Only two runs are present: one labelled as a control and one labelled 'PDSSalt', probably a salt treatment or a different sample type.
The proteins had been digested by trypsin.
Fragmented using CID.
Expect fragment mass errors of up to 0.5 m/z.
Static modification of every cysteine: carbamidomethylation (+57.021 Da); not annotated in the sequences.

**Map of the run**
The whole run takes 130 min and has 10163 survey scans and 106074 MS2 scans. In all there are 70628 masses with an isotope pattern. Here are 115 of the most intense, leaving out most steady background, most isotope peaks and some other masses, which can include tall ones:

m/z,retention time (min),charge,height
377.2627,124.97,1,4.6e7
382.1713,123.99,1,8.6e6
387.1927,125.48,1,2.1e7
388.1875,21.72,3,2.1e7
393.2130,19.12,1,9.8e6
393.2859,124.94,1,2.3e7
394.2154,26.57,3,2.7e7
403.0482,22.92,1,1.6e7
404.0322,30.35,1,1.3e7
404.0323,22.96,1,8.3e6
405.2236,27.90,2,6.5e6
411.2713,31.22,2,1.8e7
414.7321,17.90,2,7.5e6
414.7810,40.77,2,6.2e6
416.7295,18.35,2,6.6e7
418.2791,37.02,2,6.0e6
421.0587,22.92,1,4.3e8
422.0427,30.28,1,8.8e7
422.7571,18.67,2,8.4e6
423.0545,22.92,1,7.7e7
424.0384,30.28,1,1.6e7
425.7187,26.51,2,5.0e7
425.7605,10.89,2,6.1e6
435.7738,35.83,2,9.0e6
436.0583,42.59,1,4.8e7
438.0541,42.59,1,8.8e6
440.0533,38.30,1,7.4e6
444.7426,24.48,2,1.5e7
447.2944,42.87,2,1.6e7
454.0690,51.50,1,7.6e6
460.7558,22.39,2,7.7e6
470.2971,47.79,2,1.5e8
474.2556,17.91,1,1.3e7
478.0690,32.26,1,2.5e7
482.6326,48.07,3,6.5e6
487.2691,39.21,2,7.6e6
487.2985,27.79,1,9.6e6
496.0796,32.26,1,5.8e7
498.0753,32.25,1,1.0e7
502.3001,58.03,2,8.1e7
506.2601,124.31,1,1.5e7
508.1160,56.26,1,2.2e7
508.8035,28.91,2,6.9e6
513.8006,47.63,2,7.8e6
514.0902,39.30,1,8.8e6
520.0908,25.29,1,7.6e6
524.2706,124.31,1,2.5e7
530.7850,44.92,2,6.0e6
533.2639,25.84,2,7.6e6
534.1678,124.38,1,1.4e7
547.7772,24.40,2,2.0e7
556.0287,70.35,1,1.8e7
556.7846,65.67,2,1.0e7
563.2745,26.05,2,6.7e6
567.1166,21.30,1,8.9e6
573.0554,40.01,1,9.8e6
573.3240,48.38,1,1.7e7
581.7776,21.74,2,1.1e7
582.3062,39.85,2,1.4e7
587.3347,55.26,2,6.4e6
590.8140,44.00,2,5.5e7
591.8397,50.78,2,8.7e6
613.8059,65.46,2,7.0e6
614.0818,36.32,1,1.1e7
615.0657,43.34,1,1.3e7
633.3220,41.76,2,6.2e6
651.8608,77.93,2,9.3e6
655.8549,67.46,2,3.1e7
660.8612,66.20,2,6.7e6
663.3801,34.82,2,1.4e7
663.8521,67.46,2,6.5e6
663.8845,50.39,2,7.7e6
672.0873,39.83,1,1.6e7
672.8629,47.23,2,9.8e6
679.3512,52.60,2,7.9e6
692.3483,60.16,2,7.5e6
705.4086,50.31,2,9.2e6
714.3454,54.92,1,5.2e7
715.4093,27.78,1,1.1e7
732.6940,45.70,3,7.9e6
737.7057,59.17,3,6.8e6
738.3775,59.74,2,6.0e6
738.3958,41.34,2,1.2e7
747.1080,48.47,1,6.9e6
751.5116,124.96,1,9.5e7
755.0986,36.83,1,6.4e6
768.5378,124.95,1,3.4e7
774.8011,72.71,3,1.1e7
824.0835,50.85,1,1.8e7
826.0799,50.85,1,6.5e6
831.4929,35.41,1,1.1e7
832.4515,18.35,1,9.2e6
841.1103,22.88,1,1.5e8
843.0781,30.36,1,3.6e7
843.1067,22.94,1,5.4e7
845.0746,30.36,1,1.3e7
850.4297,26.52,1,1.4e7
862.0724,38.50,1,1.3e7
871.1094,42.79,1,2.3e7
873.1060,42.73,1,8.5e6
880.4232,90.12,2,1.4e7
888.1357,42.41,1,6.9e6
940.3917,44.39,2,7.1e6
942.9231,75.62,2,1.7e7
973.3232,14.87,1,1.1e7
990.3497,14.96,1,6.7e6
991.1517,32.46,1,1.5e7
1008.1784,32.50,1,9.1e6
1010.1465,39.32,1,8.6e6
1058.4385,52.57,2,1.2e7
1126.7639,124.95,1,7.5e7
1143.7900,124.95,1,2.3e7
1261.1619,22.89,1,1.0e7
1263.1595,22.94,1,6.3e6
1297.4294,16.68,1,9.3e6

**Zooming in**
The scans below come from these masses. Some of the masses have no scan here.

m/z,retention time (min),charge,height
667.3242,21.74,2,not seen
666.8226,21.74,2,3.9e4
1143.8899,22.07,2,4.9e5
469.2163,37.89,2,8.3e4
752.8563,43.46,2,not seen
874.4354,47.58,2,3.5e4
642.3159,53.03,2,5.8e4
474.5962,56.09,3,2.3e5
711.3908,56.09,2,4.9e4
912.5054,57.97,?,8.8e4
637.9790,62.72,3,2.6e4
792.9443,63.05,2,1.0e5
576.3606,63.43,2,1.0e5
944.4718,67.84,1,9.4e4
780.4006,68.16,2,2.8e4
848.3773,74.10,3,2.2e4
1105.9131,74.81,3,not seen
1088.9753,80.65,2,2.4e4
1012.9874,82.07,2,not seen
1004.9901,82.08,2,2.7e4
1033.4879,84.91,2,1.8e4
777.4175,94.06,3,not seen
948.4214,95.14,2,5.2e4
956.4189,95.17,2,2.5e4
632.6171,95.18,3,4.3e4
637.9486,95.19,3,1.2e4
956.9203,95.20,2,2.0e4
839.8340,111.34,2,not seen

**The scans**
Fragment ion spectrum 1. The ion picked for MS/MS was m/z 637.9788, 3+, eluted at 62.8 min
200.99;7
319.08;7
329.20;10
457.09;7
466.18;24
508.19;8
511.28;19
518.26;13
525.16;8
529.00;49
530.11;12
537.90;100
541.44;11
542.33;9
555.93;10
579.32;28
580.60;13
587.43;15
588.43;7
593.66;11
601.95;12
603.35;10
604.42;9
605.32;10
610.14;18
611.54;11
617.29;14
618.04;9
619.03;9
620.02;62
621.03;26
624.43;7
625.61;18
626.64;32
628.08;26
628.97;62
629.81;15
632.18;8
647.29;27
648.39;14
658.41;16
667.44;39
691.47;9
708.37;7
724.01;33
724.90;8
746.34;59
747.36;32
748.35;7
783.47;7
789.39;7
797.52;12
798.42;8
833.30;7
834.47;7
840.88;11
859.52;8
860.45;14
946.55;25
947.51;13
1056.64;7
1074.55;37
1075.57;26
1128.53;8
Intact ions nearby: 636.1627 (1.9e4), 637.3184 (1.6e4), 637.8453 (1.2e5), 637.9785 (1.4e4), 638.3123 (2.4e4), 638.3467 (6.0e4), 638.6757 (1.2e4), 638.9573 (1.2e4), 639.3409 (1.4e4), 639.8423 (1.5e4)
Call: VGEVAHEAFYTEIFSGR
Probability correct: 90%
Labelled peaks:
  319.08 y3
  466.18 y4
  579.32 y5
  605.32 y16 3+
  632.18 parent-H2O 3+
  658.41 b12-H2O 2+
  667.44 b12 2+
  708.37 y6
  724.01 b13 2+
  797.52 b14 2+
  840.88 b15 2+
  860.45 b16-H2O 2+

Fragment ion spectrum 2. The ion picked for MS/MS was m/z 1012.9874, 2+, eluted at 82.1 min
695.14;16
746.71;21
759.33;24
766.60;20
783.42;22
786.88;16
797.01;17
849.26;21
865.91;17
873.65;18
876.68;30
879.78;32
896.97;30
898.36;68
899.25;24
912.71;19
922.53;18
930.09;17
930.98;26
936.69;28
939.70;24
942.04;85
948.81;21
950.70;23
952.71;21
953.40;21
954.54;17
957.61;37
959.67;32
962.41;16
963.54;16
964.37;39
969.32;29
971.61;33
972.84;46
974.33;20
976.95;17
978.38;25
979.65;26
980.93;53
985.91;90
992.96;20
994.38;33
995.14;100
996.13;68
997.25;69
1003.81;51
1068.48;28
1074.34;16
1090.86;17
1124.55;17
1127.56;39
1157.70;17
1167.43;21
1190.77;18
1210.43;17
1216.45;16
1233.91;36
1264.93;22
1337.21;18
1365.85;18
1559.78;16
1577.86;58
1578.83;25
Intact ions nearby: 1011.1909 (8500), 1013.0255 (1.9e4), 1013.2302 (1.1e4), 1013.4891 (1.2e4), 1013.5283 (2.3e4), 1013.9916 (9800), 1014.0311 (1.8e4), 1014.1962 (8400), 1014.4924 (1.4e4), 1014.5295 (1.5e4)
Call: [Acetyl]-ATASLSSVVVAVDGSEESM[Oxidation]K
Probability correct: 90%
Labelled peaks:
  759.33 b8
  783.42 y7
  898.36 y8
  899.25 y8 isotope
  957.61 b10
  997.25 y9
  1003.81 parent-H2O 2+
  1068.48 y10
  1127.56 b12
  1167.43 y11
  1365.85 y13

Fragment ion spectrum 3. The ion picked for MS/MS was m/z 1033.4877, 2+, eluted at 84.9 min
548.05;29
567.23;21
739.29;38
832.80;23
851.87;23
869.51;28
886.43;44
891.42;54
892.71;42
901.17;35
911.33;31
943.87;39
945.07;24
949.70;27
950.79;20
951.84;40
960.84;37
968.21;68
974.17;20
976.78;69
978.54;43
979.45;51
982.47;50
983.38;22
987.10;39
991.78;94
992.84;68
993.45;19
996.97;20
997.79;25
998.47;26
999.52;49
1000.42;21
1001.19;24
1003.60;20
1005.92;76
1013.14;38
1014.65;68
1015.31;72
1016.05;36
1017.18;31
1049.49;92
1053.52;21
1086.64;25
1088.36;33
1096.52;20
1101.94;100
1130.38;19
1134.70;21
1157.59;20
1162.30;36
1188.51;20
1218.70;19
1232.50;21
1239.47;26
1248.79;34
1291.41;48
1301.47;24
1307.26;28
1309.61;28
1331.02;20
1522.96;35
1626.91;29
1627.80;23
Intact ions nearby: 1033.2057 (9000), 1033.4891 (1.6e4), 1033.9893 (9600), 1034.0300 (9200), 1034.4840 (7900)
Call: EFGPYYFIASPYPFPDR
Probability correct: 90%
Labelled peaks:
  739.29 b6-H2O
  891.42 y7
  978.54 y8
  1049.49 y9
  1088.36 b9
  1157.59 b10-H2O
  1162.30 y10
  1309.61 y11

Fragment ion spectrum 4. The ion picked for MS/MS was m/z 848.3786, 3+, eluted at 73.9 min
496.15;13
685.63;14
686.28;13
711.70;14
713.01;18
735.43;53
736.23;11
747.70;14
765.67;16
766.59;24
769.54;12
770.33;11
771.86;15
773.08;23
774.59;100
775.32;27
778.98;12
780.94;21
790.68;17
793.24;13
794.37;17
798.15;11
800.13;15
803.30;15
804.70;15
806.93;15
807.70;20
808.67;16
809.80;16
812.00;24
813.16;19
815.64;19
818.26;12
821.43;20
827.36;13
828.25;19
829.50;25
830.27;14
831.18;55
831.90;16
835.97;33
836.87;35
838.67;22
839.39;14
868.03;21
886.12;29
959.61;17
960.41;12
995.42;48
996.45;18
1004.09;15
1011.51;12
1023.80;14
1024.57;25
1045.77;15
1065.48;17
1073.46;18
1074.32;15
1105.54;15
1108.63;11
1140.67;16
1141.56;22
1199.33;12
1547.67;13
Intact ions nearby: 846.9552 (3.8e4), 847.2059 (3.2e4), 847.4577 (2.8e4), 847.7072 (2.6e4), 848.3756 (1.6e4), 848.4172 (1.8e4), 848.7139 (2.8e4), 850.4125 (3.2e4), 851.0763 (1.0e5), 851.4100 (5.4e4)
Call: TPHANVDPYPDYVDWFEYADK with an M+1 precursor
Probability correct: 99%
Labelled peaks:
  496.15 y4
  686.28 b12 2+
  735.43 b7 or b13 2+
  774.59 y12 2+
  793.24 b14 2+
  886.12 b15 2+
  959.61 b16 2+
  995.42 b9
  996.45 b9 isotope
  1011.51 y16 2+
  1023.80 b17 2+
  1073.46 y8
  1074.32 y8 isotope
  1105.54 b18 2+
  1547.67 y12

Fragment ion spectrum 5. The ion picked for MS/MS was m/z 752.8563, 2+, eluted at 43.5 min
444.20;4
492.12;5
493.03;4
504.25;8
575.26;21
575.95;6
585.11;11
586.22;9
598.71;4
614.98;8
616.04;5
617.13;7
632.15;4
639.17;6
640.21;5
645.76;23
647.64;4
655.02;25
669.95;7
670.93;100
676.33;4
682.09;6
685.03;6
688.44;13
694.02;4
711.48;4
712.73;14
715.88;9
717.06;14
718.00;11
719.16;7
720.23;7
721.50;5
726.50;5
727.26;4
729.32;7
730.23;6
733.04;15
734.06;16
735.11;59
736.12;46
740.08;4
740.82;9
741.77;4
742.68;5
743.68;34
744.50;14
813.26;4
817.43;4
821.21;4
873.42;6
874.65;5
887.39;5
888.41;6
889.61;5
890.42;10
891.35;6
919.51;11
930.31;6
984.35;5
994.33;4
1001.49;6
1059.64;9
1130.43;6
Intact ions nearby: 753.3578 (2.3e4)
Call: ITCADANAIAEEAR
Probability correct: 99%
Labelled peaks:
  504.25 y4
  575.26 y5
  645.76 y12 2+
  688.44 y6
  729.32 b7-NH3
  743.68 parent-H2O 2+
  817.43 b8
  873.42 y8
  1001.49 b10
  1059.64 y10

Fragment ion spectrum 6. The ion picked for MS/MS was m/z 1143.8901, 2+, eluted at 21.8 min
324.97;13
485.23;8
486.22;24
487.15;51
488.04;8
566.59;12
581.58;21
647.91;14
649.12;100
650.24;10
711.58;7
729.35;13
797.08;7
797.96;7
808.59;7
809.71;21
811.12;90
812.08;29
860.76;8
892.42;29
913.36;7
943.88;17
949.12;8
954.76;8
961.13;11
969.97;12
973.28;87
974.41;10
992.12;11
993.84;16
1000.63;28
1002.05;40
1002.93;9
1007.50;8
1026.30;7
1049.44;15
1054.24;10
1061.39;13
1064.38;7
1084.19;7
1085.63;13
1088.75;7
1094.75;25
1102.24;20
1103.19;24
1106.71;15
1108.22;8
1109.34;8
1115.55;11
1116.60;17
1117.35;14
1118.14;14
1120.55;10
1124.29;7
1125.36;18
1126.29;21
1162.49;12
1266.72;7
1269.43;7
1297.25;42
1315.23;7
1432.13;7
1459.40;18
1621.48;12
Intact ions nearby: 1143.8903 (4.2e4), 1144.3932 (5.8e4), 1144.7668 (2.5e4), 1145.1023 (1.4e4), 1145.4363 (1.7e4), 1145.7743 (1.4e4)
Call: unidentified

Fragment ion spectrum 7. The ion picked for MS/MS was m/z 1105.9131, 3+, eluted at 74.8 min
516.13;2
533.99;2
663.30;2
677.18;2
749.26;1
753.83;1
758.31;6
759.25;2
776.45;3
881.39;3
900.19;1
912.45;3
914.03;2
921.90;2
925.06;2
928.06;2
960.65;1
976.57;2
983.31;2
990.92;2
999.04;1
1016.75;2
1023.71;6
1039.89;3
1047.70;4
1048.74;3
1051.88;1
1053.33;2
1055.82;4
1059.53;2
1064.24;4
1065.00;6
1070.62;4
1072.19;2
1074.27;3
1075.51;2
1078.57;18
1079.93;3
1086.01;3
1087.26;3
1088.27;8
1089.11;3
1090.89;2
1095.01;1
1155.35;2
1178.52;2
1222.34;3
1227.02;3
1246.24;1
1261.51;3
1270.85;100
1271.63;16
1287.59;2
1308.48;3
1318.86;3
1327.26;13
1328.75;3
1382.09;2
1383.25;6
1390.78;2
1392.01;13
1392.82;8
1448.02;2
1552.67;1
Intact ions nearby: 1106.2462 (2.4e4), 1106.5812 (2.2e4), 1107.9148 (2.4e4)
Call: VGTYIELPSEAPPVIEDNRPPPGWPSSGIIK
Probability correct: 90%
Labelled peaks:
  758.31 b7-H2O
  759.25 b7-H2O isotope
  776.45 b7
  1078.57 y20 2+
  1222.34 y23 2+
  1270.85 y24 2+
  1308.48 b24 2+
  1327.26 y25 2+
  1392.01 y26 2+ or y13

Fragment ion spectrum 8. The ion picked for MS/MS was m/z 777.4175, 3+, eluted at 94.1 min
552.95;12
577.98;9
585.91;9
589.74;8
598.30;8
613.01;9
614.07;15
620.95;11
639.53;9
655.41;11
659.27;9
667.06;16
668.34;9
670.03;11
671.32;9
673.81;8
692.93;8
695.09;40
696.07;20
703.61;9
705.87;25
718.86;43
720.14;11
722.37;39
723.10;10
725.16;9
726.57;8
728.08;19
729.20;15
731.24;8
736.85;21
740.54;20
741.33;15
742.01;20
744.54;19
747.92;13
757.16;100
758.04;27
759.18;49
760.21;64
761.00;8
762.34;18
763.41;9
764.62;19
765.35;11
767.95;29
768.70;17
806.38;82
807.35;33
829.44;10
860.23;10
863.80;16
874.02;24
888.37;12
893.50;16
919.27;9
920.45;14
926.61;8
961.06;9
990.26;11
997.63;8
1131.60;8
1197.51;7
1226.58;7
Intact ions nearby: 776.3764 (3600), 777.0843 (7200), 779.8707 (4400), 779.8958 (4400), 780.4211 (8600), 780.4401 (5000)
Call: DVPELIILPVYSALPSEMQSK with an M+1 precursor
Probability correct: 75%
Labelled peaks:
  620.95 y11 2+
  705.87 b13 2+
  718.86 y13 2+
  762.34 b14 2+ or b7-H2O
  806.38 y7
  807.35 y7 isotope
  888.37 y16 2+
  893.50 b8
  919.27 b17 2+ or y8

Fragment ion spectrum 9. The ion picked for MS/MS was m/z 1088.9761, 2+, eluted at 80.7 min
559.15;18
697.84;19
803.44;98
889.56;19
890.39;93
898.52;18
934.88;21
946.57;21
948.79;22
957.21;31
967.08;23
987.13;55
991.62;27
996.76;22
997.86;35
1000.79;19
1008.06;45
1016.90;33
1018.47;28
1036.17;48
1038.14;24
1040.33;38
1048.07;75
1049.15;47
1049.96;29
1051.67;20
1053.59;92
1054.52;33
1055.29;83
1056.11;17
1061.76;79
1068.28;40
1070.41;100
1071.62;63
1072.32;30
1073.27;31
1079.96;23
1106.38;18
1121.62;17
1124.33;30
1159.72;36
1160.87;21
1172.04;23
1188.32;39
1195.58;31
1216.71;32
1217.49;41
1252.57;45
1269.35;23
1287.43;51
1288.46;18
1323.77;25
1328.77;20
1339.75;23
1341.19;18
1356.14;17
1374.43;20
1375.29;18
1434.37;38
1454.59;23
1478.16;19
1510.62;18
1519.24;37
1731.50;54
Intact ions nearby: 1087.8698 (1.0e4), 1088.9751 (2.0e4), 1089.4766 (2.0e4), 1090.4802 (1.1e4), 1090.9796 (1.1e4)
Call: DDDLDEEEYYSPFLGIEK
Probability correct: 90%
Labelled peaks:
  803.44 y7
  890.39 y8
  1053.59 y9
  1054.52 y9 isotope
  1079.96 parent-H2O 2+
  1106.38 b9-H2O
  1124.33 b9
  1216.71 y10
  1269.35 b10-H2O
  1287.43 b10
  1288.46 b10 isotope
  1374.43 b11
  1375.29 b11 isotope

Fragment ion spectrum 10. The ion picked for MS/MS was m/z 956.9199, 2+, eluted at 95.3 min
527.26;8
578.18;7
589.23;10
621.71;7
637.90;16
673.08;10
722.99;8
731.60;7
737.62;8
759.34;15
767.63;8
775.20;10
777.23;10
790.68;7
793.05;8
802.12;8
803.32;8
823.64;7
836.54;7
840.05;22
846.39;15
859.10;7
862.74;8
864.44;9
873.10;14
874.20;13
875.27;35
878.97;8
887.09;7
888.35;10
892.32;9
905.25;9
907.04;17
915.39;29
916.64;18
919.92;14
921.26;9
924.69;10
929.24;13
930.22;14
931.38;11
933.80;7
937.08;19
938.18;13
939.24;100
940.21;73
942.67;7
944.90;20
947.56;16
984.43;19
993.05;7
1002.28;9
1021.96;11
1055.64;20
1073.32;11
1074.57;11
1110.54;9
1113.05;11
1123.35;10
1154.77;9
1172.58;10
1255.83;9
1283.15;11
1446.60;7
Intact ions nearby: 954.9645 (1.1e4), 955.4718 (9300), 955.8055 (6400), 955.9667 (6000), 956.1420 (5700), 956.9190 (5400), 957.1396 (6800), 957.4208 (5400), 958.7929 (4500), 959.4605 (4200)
Call: SYVDQM[Oxidation]VAEAEEYFSK with an M+1 precursor
Probability correct: 85%
Labelled peaks:
  527.26 y4-NH3
  673.08 y5
  802.12 y6
  892.32 b8-H2O
  947.56 parent-H2O 2+
  984.43 y8-H2O
  1002.28 y8
  1073.32 y9
  1110.54 b10
  1172.58 y10

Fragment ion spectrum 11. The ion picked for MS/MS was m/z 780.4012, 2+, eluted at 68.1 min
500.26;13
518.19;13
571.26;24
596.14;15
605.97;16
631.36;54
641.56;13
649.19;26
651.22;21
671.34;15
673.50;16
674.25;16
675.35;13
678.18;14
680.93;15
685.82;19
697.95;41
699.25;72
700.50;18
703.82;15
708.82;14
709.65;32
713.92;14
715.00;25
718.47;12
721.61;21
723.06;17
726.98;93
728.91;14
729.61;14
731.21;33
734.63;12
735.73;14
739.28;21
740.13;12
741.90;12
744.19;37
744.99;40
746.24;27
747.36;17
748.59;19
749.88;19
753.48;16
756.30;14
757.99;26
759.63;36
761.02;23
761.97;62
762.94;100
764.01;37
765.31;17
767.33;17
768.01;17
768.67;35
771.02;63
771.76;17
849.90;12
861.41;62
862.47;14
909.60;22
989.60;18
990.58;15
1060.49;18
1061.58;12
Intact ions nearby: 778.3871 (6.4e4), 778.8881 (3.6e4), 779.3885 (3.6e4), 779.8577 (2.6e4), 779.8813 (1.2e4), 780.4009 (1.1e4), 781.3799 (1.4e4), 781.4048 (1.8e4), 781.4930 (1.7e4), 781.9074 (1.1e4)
Call: ALSEVAGAPLPYDSVA
Probability correct: 45%
Labelled peaks:
  500.26 b5
  571.26 b6
  651.22 y6
  699.25 b8
  771.02 parent-H2O 2+
  861.41 y8
  862.47 y8 isotope
  1060.49 y11
  1061.58 y11 isotope

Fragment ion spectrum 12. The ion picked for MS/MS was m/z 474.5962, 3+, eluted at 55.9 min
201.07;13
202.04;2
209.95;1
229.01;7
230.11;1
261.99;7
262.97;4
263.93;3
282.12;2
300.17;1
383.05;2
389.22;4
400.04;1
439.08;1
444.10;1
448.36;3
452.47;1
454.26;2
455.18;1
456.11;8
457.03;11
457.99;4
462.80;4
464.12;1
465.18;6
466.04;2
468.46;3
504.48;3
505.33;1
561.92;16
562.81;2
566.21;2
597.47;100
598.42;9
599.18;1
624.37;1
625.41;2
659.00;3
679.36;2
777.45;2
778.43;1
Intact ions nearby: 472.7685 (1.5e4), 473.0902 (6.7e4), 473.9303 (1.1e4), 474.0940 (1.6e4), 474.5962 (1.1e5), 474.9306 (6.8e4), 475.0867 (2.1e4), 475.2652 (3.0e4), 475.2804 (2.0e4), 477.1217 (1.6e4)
Call: DLANLVIVAGDHGK
Probability correct: 90%
Labelled peaks:
  201.07 a2
  448.36 y9 2+
  456.11 y4
  561.92 y11 2+
  597.47 y12 2+

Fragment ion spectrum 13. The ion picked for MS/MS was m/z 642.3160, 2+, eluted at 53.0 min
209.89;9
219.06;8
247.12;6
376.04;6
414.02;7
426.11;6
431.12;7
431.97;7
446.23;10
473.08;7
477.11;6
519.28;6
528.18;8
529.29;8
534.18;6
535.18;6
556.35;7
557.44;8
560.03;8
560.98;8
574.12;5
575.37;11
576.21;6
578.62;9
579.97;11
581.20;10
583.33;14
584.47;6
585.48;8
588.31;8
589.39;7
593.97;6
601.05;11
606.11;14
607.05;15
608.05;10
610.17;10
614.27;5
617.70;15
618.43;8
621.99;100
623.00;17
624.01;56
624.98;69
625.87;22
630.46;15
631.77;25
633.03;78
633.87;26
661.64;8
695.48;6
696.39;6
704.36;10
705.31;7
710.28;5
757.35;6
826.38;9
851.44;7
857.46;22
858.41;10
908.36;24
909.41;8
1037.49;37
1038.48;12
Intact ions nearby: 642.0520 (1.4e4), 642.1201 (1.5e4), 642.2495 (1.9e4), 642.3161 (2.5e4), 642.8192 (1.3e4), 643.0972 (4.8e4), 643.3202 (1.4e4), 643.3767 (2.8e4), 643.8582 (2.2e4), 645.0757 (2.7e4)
Call: FVEGFEETIGR
Probability correct: 99%
Labelled peaks:
  219.06 a2
  247.12 b2
  376.04 b3
  446.23 y4
  519.28 y9 2+
  575.37 y5
  633.03 parent-H2O 2+
  704.36 y6
  851.44 y7
  908.36 y8
  909.41 y8 isotope
  1037.49 y9
  1038.48 y9 isotope

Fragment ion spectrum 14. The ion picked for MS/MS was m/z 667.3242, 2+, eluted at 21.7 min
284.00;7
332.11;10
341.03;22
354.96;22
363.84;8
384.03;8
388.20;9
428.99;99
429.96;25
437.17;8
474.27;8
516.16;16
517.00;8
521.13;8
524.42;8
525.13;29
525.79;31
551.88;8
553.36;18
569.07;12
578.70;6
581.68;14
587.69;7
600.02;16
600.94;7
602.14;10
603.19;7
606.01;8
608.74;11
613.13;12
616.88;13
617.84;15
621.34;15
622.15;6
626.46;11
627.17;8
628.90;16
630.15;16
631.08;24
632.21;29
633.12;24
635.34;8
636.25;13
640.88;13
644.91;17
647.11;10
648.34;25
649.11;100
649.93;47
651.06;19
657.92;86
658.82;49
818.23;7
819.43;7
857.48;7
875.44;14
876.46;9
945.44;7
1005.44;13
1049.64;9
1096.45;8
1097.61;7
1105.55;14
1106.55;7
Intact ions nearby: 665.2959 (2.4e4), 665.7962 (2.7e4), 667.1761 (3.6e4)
Call: INTEGDASAAAGQK with an M+1 precursor
Probability correct: 99%
Labelled peaks:
  332.11 y3
  474.27 y5
  553.36 y12 2+
  602.14 a6
  613.13 b6-NH3
  630.15 b6
  632.21 y7
  657.92 parent-H2O 2+
  818.23 y9
  857.48 y10-H2O
  875.44 y10
  876.46 y10 isotope
  1105.55 y12
  1106.55 y12 isotope

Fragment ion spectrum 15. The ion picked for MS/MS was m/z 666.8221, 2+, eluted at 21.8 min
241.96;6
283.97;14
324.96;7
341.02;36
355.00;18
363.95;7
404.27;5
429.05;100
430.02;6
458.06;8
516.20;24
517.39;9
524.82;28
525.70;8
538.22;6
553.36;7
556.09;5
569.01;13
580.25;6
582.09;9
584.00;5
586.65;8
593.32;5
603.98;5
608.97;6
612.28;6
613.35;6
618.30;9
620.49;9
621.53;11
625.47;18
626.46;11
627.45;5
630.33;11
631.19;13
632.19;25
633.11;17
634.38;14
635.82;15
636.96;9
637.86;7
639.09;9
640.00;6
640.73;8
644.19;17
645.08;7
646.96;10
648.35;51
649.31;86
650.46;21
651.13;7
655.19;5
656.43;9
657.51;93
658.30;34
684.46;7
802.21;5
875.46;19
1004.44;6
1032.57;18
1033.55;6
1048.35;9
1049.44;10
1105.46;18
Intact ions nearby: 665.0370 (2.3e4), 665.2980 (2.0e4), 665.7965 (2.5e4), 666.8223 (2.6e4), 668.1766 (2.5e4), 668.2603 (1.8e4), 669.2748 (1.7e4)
Call: INTEGDASAAAGQK
Probability correct: 60%
Labelled peaks:
  458.06 b4
  553.36 y12 2+
  612.28 b6-H2O
  613.35 b6-NH3
  630.33 b6
  632.19 y7
  657.51 parent-H2O 2+
  684.46 b7-NH3
  875.46 y10
  1004.44 y11
  1105.46 y12

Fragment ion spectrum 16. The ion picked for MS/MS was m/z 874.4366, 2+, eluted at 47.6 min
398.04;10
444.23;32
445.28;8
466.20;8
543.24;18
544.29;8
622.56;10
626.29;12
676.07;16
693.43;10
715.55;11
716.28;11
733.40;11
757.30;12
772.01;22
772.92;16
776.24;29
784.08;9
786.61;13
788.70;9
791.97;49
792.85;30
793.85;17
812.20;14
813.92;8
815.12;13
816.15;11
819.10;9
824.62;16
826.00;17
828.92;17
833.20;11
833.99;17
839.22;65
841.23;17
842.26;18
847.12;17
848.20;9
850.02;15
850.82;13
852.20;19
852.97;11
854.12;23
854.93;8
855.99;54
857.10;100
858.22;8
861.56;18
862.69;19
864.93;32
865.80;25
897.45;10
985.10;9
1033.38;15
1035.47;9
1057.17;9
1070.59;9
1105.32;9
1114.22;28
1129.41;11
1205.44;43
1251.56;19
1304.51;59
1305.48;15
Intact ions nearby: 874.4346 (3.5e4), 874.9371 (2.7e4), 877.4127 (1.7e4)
Call: SFYVGENHVGDVPLSK
Probability correct: 90%
Labelled peaks:
  398.04 b3
  444.23 y4
  445.28 y4 isotope
  543.24 y5
  544.29 y5 isotope
  626.29 y12 2+
  757.30 y14 2+
  864.93 parent-H2O 2+
  1033.38 b9
  1205.44 b11
  1251.56 y12
  1304.51 b12
  1305.48 b12 isotope

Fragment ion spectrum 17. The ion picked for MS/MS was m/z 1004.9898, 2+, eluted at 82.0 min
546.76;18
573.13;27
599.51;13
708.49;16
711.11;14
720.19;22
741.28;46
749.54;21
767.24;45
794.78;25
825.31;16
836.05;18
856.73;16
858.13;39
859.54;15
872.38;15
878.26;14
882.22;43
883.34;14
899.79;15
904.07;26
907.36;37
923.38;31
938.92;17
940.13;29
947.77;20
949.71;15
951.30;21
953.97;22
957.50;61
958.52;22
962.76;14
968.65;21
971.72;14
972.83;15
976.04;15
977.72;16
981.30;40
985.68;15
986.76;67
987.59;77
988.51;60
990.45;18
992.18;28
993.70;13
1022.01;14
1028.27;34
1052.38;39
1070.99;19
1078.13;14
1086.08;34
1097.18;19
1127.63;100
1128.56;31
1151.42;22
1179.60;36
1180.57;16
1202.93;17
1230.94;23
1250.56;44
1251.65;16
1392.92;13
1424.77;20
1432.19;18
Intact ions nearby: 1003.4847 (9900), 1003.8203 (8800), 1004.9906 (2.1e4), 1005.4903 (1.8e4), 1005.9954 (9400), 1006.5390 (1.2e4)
Against scan 2, this peptide measures about 16.00 Da lighter. The peaks in common include that scan's b10 and b12. Moved by the same mass: scan 2's y7 to 767.24, y8 to 882.22, y9 to 981.30, y10 to 1052.38, y11 to 1151.42.
Call: [Acetyl]-ATASLSSVVVAVDGSEESMK
Probability correct: 90%
Labelled peaks:
  573.13 b6
  741.28 b8-H2O
  767.24 y7
  858.13 b9
  882.22 y8
  883.34 y8 isotope
  957.50 b10
  958.52 b10 isotope
  981.30 y9
  1028.27 b11
  1052.38 y10
  1127.63 b12
  1128.56 b12 isotope
  1151.42 y11
  1250.56 y12
  1251.65 y12 isotope

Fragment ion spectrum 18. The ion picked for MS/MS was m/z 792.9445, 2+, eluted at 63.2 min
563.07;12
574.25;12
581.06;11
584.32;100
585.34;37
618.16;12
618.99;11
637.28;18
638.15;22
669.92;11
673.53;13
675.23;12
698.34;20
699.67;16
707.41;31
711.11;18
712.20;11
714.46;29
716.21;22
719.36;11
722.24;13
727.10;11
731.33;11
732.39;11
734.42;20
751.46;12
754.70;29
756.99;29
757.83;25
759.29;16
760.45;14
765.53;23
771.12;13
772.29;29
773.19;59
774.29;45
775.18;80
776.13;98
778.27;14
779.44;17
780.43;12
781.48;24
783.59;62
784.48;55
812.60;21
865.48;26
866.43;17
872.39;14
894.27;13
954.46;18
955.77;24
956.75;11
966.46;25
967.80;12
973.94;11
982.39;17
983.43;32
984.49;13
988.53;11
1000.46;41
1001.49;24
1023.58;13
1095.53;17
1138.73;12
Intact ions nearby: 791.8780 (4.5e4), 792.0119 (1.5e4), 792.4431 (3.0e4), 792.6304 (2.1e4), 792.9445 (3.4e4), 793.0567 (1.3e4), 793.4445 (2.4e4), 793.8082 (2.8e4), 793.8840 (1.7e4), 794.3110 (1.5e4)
Call: VAFENGTAPIPNLIK with an M+1 precursor
Probability correct: 65%
Labelled peaks:
  584.32 y5
  585.34 y5 isotope
  618.16 b6
  707.41 y13 2+
  719.36 b7
  772.29 b8-H2O
  783.59 parent-H2O 2+
  865.48 y8
  866.43 y8 isotope
  966.46 y9
  982.39 b10-H2O
  1000.46 b10
  1001.49 b10 isotope
  1023.58 y10

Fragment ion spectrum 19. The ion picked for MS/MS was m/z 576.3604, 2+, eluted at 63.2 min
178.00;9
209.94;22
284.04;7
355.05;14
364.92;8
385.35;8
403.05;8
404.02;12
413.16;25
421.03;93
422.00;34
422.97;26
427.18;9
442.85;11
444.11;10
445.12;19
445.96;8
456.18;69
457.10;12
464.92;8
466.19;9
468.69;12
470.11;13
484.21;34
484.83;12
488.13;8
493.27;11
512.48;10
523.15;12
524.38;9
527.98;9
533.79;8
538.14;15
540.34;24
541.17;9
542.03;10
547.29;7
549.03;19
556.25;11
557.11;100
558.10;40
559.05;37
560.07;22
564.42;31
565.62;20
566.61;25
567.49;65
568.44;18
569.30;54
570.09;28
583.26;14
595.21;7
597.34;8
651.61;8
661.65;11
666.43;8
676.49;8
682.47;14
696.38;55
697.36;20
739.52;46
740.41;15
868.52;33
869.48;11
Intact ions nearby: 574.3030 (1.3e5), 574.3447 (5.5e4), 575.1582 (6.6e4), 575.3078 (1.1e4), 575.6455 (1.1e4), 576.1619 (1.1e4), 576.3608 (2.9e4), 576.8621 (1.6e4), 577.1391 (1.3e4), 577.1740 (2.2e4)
Call: ALVEGIIPAIR
Probability correct: 99%
Labelled peaks:
  284.04 b3
  413.16 b4
  456.18 y4
  457.10 y4 isotope
  484.21 y9 2+
  567.49 parent-H2O 2+
  569.30 y5
  583.26 b6
  682.47 y6
  696.38 b7
  697.36 b7 isotope
  739.52 y7
  740.41 y7 isotope
  868.52 y8
  869.48 y8 isotope

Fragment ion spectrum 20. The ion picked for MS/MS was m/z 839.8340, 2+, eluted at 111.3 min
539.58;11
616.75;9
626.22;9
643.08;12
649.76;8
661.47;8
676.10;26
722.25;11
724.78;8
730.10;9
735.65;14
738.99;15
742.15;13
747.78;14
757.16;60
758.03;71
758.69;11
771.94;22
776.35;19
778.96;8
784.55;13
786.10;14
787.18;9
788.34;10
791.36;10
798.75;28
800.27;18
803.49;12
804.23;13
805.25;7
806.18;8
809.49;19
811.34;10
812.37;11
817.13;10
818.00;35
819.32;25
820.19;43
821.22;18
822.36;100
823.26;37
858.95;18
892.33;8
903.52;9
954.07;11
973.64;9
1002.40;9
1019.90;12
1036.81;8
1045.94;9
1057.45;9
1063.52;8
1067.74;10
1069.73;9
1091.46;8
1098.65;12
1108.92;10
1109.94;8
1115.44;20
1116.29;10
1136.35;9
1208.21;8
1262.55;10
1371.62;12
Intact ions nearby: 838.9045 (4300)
Call: DDADFLVDAMDYAMS
Probability correct: 80%
Labelled peaks:
  776.35 b7
  788.34 y7
  903.52 y8
  1002.40 y9
  1115.44 y10
  1116.29 y10 isotope
  1262.55 y11
  1371.62 b12

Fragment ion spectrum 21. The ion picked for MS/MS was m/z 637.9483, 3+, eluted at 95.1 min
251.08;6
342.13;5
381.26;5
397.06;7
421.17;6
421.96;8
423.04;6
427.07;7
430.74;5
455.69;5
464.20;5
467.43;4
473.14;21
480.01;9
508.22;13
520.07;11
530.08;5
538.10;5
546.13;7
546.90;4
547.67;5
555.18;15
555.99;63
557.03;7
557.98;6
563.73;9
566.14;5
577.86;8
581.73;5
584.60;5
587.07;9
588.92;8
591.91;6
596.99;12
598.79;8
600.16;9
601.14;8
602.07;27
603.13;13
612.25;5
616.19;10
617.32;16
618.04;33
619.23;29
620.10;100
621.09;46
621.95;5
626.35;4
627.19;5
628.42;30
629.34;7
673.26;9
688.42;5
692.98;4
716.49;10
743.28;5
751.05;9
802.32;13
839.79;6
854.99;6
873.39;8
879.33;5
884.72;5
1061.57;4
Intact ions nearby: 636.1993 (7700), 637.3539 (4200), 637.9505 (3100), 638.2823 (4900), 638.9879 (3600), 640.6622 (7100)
Call: SYVDQM[Oxidation]VAEAEEYFSK
Probability correct: 90%
Labelled peaks:
  251.08 b2
  381.26 y3
  455.69 b8 2+
  520.07 b9 2+
  555.99 b10 2+
  587.07 y10 2+
  620.10 b11 2+
  673.26 y5
  802.32 y6
  873.39 y7

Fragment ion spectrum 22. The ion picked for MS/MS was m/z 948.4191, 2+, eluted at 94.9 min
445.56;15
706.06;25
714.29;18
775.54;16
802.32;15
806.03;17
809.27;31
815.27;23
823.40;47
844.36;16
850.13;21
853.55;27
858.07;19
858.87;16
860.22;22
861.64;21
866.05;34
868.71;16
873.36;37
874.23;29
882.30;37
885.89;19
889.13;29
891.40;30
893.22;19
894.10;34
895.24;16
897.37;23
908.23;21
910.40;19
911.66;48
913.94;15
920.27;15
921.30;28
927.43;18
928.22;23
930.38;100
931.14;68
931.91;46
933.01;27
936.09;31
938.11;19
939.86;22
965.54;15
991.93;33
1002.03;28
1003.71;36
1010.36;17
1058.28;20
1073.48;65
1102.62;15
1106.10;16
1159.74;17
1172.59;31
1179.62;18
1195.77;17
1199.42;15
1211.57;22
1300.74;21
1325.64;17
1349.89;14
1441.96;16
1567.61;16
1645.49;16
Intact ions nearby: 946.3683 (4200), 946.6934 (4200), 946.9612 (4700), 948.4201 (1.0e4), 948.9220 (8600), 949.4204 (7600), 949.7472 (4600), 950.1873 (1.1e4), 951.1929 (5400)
Call: SYVDQMVAEAEEYFSK
Probability correct: 90%
Labelled peaks:
  802.32 y6
  823.40 b7
  873.36 y7
  1073.48 y9
  1172.59 y10
  1645.49 y14 or b14-NH3

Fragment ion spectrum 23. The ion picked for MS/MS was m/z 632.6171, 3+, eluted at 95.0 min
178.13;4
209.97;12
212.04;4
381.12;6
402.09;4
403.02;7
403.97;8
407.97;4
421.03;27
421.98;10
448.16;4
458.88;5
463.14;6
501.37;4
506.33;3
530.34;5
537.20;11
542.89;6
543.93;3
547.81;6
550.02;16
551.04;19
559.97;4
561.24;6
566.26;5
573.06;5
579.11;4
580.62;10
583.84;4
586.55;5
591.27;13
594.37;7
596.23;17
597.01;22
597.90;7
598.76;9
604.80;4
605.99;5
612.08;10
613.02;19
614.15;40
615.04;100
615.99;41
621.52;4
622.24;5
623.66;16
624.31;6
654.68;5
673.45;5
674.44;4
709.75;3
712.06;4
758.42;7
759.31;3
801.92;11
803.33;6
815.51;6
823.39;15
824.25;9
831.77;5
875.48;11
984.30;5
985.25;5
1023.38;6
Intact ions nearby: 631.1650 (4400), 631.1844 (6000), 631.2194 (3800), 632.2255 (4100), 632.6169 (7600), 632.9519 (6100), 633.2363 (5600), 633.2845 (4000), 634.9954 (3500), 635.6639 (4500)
Against scan 21, this peptide measures about 15.99 Da lighter. Shared peaks include that scan's y3 and y5. Moved by the same mass, divided by the ion's charge: that scan's b10 2+ to 547.81, b11 2+ to 612.08.
Call: SYVDQMVAEAEEYFSK
Probability correct: 90%
Labelled peaks:
  381.12 y3
  537.20 y9 2+
  547.81 b10 2+
  612.08 b11 2+
  673.45 y5
  758.42 b13 2+
  823.39 b7 or y14 2+
  875.48 b15 2+
  1023.38 b9

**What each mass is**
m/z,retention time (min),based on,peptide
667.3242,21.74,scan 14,INTEGDASAAAGQK with an M+1 precursor
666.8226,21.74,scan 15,INTEGDASAAAGQK (uncertain)
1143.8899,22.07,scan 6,no label
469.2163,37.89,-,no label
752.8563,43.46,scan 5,ITCADANAIAEEAR
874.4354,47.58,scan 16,SFYVGENHVGDVPLSK
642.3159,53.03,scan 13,FVEGFEETIGR
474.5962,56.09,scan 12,DLANLVIVAGDHGK
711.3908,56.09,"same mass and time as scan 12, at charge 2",DLANLVIVAGDHGK
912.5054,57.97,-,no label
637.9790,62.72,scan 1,VGEVAHEAFYTEIFSGR
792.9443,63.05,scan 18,VAFENGTAPIPNLIK with an M+1 precursor (uncertain)
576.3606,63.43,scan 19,ALVEGIIPAIR
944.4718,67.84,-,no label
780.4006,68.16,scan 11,ALSEVAGAPLPYDSVA (only a guess)
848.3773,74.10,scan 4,TPHANVDPYPDYVDWFEYADK with an M+1 precursor
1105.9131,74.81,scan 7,VGTYIELPSEAPPVIEDNRPPPGWPSSGIIK
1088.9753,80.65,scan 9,DDDLDEEEYYSPFLGIEK
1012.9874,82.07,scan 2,[Acetyl]-ATASLSSVVVAVDGSEESM[Oxidation]K
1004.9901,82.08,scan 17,[Acetyl]-ATASLSSVVVAVDGSEESMK
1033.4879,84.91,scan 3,EFGPYYFIASPYPFPDR
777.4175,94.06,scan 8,DVPELIILPVYSALPSEMQSK with an M+1 precursor (uncertain)
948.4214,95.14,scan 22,SYVDQMVAEAEEYFSK
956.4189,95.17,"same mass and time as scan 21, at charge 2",SYVDQM[Oxidation]VAEAEEYFSK
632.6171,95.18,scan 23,SYVDQMVAEAEEYFSK
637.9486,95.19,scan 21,SYVDQM[Oxidation]VAEAEEYFSK
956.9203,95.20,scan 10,SYVDQM[Oxidation]VAEAEEYFSK with an M+1 precursor
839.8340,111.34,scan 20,DDADFLVDAMDYAMS (uncertain)